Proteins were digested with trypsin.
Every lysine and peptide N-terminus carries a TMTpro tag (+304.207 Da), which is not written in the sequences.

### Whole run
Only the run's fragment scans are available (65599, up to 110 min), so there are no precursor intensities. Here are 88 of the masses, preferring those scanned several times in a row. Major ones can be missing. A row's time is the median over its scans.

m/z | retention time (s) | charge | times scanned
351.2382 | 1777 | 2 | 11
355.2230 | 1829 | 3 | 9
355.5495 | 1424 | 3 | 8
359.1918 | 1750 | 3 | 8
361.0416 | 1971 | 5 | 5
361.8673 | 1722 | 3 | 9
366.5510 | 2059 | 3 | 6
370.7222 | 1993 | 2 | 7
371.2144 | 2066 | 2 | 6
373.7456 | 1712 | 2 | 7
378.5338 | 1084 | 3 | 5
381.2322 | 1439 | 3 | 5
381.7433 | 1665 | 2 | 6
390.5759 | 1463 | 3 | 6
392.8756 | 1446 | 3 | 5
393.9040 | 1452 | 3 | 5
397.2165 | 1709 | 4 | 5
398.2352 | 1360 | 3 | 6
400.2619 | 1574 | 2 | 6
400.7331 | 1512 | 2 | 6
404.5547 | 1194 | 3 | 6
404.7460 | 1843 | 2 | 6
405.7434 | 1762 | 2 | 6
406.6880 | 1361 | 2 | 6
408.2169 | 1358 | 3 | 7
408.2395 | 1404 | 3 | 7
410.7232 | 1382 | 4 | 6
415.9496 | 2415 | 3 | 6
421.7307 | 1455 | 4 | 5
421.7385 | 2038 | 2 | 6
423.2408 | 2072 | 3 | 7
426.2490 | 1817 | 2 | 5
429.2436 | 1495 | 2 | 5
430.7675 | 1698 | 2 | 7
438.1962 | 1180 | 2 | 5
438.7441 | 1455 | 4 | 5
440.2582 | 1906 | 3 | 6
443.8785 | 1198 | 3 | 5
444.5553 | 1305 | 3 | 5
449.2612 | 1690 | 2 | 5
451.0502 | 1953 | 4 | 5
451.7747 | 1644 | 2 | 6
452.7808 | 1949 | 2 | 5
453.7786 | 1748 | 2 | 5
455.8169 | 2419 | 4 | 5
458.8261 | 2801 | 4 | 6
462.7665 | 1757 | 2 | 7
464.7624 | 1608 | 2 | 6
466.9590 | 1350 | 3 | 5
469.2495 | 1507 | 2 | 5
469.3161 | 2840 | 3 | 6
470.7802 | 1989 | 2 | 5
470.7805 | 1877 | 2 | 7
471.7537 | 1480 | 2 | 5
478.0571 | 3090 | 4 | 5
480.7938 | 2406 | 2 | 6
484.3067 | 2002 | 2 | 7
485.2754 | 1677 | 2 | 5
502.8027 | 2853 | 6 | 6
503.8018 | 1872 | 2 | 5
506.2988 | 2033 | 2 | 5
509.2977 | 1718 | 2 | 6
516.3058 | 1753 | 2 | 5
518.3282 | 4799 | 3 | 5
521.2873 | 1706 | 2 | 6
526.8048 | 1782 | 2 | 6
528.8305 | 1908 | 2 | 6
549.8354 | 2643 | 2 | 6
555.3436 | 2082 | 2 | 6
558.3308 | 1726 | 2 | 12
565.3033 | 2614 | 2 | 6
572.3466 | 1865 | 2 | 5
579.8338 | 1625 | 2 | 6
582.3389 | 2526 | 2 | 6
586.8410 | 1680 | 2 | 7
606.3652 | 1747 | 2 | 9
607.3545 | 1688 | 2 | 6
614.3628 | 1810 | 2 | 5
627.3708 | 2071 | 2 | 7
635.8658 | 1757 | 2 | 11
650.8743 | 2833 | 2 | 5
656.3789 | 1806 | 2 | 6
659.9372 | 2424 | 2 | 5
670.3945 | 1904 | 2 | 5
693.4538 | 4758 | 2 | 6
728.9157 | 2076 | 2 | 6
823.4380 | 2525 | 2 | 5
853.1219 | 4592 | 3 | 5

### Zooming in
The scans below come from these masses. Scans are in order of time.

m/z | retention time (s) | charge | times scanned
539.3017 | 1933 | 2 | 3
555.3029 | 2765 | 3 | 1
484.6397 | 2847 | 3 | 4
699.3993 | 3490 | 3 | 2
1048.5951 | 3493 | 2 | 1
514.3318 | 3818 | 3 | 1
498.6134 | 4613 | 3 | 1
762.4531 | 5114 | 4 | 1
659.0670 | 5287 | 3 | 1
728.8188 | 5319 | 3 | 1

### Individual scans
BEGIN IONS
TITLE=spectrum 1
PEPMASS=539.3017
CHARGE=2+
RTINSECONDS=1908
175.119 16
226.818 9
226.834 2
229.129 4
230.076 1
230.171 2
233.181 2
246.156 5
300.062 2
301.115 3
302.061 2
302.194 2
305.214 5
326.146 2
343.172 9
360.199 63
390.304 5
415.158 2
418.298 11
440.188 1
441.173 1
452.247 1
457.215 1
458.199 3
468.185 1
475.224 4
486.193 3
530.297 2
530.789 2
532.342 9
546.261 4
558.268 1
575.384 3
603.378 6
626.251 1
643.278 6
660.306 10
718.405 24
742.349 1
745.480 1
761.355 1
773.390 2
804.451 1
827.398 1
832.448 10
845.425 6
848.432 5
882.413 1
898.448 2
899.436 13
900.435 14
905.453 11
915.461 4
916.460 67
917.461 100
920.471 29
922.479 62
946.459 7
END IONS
Marked peaks: 175.119 [y1] | 246.156 [y2] | 360.199 [y3] | 475.224 [y4] | 546.261 [y5] | 660.306 [y6] | 418.298 [b1] | 532.342 [b2] | 603.378 [b3] | 718.405 [b4] | 832.448 [b5] | 229.129 [y2-NH3] | 343.172 [y3-NH3] | 457.215 [y4-H2O] | 458.199 [y4-NH3] | 643.278 [y6-NH3] | 390.304 [a1] | 575.384 [a3] | 804.451 [a5] | 530.297 [precursor-H2O^2+] | 530.789 [precursor-NH3^2+] | 301.115 [int NAD] | 415.158 [int NADN] | 305.214 [cleaved tag]
Top hit: INADNAR
Assignment confidence: 0.95

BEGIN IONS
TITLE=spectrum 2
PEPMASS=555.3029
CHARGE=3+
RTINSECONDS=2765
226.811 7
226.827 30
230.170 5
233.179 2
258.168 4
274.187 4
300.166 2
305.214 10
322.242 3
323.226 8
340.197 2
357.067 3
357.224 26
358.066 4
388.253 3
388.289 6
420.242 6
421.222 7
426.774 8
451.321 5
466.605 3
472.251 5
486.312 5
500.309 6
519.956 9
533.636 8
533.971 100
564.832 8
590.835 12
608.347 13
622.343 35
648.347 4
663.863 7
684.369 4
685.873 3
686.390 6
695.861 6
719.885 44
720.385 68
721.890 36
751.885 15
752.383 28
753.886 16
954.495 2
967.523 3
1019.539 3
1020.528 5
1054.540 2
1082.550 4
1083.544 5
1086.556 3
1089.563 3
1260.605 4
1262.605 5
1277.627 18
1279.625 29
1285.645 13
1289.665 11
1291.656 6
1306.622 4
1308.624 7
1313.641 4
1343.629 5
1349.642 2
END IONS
Marked peaks: 274.187 [y2] | 421.222 [y3] | 420.242 [b1] | 426.774 [b2^2+] | 500.309 [b3^2+] | 564.832 [b4^2+] | 622.343 [b5^2+] | 695.861 [b6^2+] | 357.224 [y3-CH4SO] | 472.251 [y4-CH4SO] | 533.971 [precursor-CH4SO^3+] | 305.214 [cleaved tag]
Top hit: DKFEDM[Oxidation]VR
Assignment confidence: 0.90

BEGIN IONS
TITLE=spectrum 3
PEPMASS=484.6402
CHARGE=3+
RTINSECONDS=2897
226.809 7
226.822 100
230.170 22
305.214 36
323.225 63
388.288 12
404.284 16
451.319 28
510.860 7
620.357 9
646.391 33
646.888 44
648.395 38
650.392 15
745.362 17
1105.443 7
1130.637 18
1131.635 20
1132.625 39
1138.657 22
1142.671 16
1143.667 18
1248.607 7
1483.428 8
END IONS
Marked peaks: none
Top hit: unassigned

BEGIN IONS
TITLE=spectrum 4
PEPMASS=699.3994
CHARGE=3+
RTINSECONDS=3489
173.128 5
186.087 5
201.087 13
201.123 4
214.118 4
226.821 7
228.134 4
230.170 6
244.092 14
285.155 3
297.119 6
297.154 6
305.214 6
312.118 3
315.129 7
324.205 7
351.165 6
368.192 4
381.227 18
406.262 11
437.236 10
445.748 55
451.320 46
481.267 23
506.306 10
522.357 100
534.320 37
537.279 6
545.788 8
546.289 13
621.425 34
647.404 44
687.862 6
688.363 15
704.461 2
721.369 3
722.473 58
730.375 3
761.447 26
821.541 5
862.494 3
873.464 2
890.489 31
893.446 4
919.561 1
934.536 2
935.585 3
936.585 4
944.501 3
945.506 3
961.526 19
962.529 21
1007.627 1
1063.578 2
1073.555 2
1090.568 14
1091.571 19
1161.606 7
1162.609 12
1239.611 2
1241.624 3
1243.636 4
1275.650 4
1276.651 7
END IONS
Marked peaks: 451.320 [y1] | 522.357 [y2] | 621.425 [y3] | 722.473 [y4] | 821.541 [y5] | 935.585 [y6] | 406.262 [b1] | 534.320 [b2] | 647.404 [b3] | 761.447 [b4] | 890.489 [b5] | 961.526 [b6] | 1090.568 [b7] | 1161.606 [b8] | 1275.650 [b9] | 704.461 [y4-H2O] | 873.464 [b5-NH3] | 944.501 [b6-NH3] | 862.494 [a5] | 173.128 [int VT-CO] | 186.087 [int AN] | 201.087 [int EA] | 201.123 [int VT] | 214.118 [int NV] | 228.134 [int LN] | 244.092 [int NE] | 285.155 [int ANV] | 297.119 [int NEA-H2O] | 315.129 [int NEA] | 305.214 [cleaved tag] | 936.585 [y6 iso1] | 962.529 [b6 iso1] | 1091.571 [b7 iso1]
Top hit: TQLNEAEANVTVAK
Assignment confidence: 0.99

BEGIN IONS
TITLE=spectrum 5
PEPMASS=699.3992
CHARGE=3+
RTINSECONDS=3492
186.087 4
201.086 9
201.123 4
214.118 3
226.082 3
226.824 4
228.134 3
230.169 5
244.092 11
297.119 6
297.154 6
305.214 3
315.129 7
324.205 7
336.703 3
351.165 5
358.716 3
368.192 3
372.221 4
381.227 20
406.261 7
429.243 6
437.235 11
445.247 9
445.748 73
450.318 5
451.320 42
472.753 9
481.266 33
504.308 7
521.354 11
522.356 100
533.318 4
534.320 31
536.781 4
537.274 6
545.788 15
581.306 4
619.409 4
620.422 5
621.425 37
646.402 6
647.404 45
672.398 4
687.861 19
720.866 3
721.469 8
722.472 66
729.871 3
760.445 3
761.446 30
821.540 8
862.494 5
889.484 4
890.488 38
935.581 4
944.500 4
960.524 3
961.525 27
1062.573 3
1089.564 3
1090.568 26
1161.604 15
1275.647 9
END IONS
Same precursor as scan 4 and at about the same time. Recurring here: scan 4's b8, b9, y1, y2, y3, y4, y5 and y6.
Marked peaks: 451.320 [y1] | 522.356 [y2] | 621.425 [y3] | 722.472 [y4] | 821.540 [y5] | 935.581 [y6] | 406.261 [b1] | 534.320 [b2] | 647.404 [b3] | 761.446 [b4] | 890.488 [b5] | 961.525 [b6] | 1090.568 [b7] | 1161.604 [b8] | 1275.647 [b9] | 944.500 [b6-NH3] | 619.409 [a3] | 862.494 [a5] | 1062.573 [a7] | 186.087 [int AN] | 201.086 [int EA] | 201.123 [int VT] | 214.118 [int NV] | 226.082 [int NE-H2O] | 228.134 [int LN] | 244.092 [int NE] | 297.119 [int NEA-H2O] | 315.129 [int NEA] | 305.214 [cleaved tag]
Top hit: TQLNEAEANVTVAK
Assignment confidence: 0.99

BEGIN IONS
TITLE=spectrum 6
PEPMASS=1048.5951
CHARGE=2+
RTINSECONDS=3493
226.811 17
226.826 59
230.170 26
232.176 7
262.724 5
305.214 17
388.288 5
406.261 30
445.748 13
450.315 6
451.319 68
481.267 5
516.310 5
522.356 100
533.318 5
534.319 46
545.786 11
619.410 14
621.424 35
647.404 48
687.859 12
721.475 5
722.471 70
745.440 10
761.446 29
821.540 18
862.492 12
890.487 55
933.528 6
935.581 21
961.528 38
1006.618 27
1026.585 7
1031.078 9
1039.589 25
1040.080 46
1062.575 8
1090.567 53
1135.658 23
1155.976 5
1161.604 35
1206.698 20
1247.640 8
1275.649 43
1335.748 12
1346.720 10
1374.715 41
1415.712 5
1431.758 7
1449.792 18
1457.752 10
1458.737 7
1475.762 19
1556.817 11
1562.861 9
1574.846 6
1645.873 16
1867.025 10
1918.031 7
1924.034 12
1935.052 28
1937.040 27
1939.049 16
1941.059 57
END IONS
Same neutral mass as scan 5, at another charge and at about the same time. Recurring here: scan 5's b8, b9, y1, y2, y3, y4, y5 and y6.
Marked peaks: 451.319 [y1] | 522.356 [y2] | 621.424 [y3] | 722.471 [y4] | 821.540 [y5] | 935.581 [y6] | 1006.618 [y7] | 1135.658 [y8] | 1206.698 [y9] | 1335.748 [y10] | 1449.792 [y11] | 1562.861 [y12] | 406.261 [b1] | 534.319 [b2] | 647.404 [b3] | 761.446 [b4] | 890.487 [b5] | 961.528 [b6] | 1090.567 [b7] | 1161.604 [b8] | 1275.649 [b9] | 1374.715 [b10] | 1475.762 [b11] | 1645.873 [b13] | 516.310 [b2-H2O] | 1457.752 [b11-H2O] | 1458.737 [b11-NH3] | 1556.817 [b12-H2O] | 619.410 [a3] | 862.492 [a5] | 933.528 [a6] | 1062.575 [a7] | 1346.720 [a10] | 1039.589 [precursor-H2O^2+] | 1040.080 [precursor-NH3^2+] | 305.214 [cleaved tag]
Top hit: TQLNEAEANVTVAK
Assignment confidence: 0.99

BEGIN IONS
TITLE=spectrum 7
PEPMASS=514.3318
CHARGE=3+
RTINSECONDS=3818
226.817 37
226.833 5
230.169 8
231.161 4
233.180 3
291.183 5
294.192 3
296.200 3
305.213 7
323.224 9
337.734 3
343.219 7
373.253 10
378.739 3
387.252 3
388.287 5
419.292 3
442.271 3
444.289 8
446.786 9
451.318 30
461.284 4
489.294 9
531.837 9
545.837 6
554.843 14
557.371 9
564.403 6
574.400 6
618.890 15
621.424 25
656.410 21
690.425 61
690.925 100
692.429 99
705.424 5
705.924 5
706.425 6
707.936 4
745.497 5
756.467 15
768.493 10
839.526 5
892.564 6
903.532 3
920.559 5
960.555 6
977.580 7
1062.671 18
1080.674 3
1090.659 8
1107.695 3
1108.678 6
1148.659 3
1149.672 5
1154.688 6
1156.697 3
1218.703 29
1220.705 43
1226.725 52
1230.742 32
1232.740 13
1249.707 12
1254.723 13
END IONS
Marked peaks: 451.318 [y1] | 564.403 [y2] | 621.424 [y3] | 768.493 [y4] | 839.526 [y5] | 1080.674 [y7] | 231.161 [b1^2+] | 574.400 [b2] | 387.252 [b4^2+] | 920.559 [b5] | 977.580 [b6] | 489.294 [b6^2+] | 1090.659 [b7] | 545.837 [b7^2+] | 557.371 [b2-NH3] | 343.219 [b3-NH3^2+] | 756.467 [b4-NH3] | 378.739 [b4-NH3^2+] | 903.532 [b5-NH3] | 960.555 [b6-NH3] | 892.564 [a5] | 1062.671 [a7] | 305.213 [cleaved tag]
Top hit: RLQAFGLK
Assignment confidence: 0.99

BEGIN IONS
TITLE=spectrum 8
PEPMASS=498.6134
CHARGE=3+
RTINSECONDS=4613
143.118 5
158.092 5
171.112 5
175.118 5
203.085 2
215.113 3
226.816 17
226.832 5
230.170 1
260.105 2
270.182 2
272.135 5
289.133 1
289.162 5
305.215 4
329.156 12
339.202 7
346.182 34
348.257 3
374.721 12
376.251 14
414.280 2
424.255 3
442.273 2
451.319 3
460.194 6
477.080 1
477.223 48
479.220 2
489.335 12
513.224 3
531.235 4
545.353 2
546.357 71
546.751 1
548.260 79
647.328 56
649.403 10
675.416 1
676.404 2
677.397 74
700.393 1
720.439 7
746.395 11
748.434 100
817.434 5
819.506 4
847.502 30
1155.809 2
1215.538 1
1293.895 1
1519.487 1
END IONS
Marked peaks: 175.118 [y1] | 289.162 [y3] | 346.182 [y4] | 477.223 [y5] | 548.260 [y6] | 647.328 [y7] | 746.395 [y8] | 817.434 [y9] | 376.251 [b1] | 489.335 [b2] | 546.357 [b3] | 677.397 [b4] | 748.434 [b5] | 847.502 [b6] | 158.092 [y1-NH3] | 215.113 [y2-NH3] | 272.135 [y3-NH3] | 329.156 [y4-NH3] | 460.194 [y5-NH3] | 531.235 [y6-NH3] | 348.257 [a1] | 649.403 [a4] | 720.439 [a5] | 819.506 [a6] | 143.118 [int LG-CO] | 171.112 [int LG] | 203.085 [int MA] | 260.105 [int GMA] | 270.182 [int AVV] | 305.215 [cleaved tag]
Top hit: ALGMAVVAMGGGR
Assignment confidence: 0.99

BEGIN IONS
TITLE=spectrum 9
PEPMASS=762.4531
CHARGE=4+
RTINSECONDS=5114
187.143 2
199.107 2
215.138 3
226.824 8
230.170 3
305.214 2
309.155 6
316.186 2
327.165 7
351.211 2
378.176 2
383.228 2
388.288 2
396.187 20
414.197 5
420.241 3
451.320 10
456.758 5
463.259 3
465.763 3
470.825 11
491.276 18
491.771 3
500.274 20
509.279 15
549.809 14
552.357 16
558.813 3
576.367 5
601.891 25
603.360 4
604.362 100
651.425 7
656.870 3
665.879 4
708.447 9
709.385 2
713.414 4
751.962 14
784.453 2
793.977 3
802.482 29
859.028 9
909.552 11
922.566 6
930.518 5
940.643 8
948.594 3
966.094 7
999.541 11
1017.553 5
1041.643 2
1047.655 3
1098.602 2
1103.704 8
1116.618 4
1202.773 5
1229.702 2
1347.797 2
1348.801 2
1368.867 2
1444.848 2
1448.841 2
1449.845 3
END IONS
Marked peaks: 451.320 [y1] | 940.643 [y3] | 470.825 [y3^2+] | 1103.704 [y4] | 552.357 [y4^2+] | 1202.773 [y5] | 601.891 [y5^2+] | 651.425 [y6^2+] | 708.447 [y7^2+] | 751.962 [y8^2+] | 802.482 [y9^2+] | 859.028 [y10^2+] | 909.552 [y11^2+] | 966.094 [y12^2+] | 420.241 [b1] | 491.276 [b2] | 604.362 [b3] | 930.518 [b6] | 1017.553 [b7] | 1116.618 [b8] | 1229.702 [b9] | 793.977 [y9-NH3^2+] | 784.453 [b5-H2O] | 999.541 [b7-H2O] | 1098.602 [b8-H2O] | 576.367 [a3] | 187.143 [int LT-CO] | 199.107 [int PT] | 215.138 [int LT] | 309.155 [int PTQ-H2O] | 316.186 [int TIT] | 327.165 [int PTQ] | 383.228 [int AIPT] | 414.197 [int PTQS] | 305.214 [cleaved tag]
Top hit: DAIPTQSVLTITSNVVYGKK
Assignment confidence: 0.99

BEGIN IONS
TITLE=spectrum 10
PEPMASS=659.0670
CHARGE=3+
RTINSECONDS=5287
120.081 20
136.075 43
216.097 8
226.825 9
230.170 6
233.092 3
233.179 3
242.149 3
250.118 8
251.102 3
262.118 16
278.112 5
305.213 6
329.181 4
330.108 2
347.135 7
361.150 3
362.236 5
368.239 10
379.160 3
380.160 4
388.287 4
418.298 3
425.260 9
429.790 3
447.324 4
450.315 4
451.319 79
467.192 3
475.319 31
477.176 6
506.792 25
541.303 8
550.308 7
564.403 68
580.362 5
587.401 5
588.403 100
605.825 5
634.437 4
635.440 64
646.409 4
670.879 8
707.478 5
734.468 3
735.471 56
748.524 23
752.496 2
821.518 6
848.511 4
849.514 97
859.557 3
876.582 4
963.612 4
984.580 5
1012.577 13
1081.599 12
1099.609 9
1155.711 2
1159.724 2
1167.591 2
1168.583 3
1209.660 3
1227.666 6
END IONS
Marked peaks: 451.319 [y1] | 564.403 [y2] | 635.440 [y3] | 748.524 [y4] | 876.582 [y5] | 963.612 [y6] | 362.236 [b1] | 475.319 [b2] | 588.403 [b3] | 735.471 [b4] | 849.514 [b5] | 1012.577 [b6] | 1099.609 [b7] | 1227.666 [b8] | 859.557 [y5-NH3] | 1081.599 [b7-H2O] | 1209.660 [b8-H2O] | 447.324 [a2] | 707.478 [a4] | 821.518 [a5] | 984.580 [a6] | 216.097 [int SQ] | 233.092 [int YS-H2O] | 242.149 [int QL] | 250.118 [int NY-CO] | 251.102 [int YS] | 262.118 [int FN] | 278.112 [int NY] | 329.181 [int SQL] | 361.150 [int YSQ-H2O] | 379.160 [int YSQ] | 120.081 [immonium F] | 136.075 [immonium Y] | 305.213 [cleaved tag]
Top hit: GLLFNYSQLALK
Assignment confidence: 0.99

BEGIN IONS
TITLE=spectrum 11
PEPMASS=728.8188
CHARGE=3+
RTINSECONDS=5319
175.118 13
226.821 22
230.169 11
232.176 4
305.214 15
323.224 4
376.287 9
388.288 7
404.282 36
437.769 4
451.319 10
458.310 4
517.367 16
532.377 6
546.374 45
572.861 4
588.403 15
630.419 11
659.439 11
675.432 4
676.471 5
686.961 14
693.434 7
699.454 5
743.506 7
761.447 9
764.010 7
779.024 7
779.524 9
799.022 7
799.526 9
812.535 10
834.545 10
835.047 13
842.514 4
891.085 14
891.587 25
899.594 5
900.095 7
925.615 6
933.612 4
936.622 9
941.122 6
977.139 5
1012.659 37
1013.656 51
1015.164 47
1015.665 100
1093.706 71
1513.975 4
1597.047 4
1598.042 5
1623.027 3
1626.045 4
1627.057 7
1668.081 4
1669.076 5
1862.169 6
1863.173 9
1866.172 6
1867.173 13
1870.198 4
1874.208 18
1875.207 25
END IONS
Marked peaks: 175.118 [y1] | 699.454 [y6] | 812.535 [y7] | 925.615 [y8] | 1093.706 [y10] | 1597.047 [y12] | 799.022 [y12^2+] | 1668.081 [y13] | 834.545 [y13^2+] | 891.085 [y14^2+] | 404.282 [b1] | 517.367 [b2] | 588.403 [b3] | 659.439 [b4] | 546.374 [b5^2+] | 630.419 [b7^2+] | 686.961 [b8^2+] | 743.506 [b9^2+] | 779.024 [b10^2+] | 899.594 [b12^2+] | 376.287 [a1] | 305.214 [cleaved tag] | 779.524 [b10^2+ iso1] | 799.526 [y12^2+ iso1] | 835.047 [y13^2+ iso1] | 891.587 [y14^2+ iso1] | 900.095 [b12^2+ iso1] | 1598.042 [y12 iso1] | 1669.076 [y13 iso1]
Top hit: VLAAKPAIIALQIVR
Assignment confidence: 0.99

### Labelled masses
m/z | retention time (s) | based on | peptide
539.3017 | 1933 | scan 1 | INADNAR
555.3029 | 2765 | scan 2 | DKFEDM[Oxidation]VR
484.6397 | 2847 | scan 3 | unassigned
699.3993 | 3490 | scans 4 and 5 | TQLNEAEANVTVAK
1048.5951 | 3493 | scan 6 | TQLNEAEANVTVAK
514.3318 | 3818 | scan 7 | RLQAFGLK
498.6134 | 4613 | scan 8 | ALGMAVVAMGGGR
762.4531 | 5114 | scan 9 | DAIPTQSVLTITSNVVYGKK
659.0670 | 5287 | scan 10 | GLLFNYSQLALK
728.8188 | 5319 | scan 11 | VLAAKPAIIALQIVR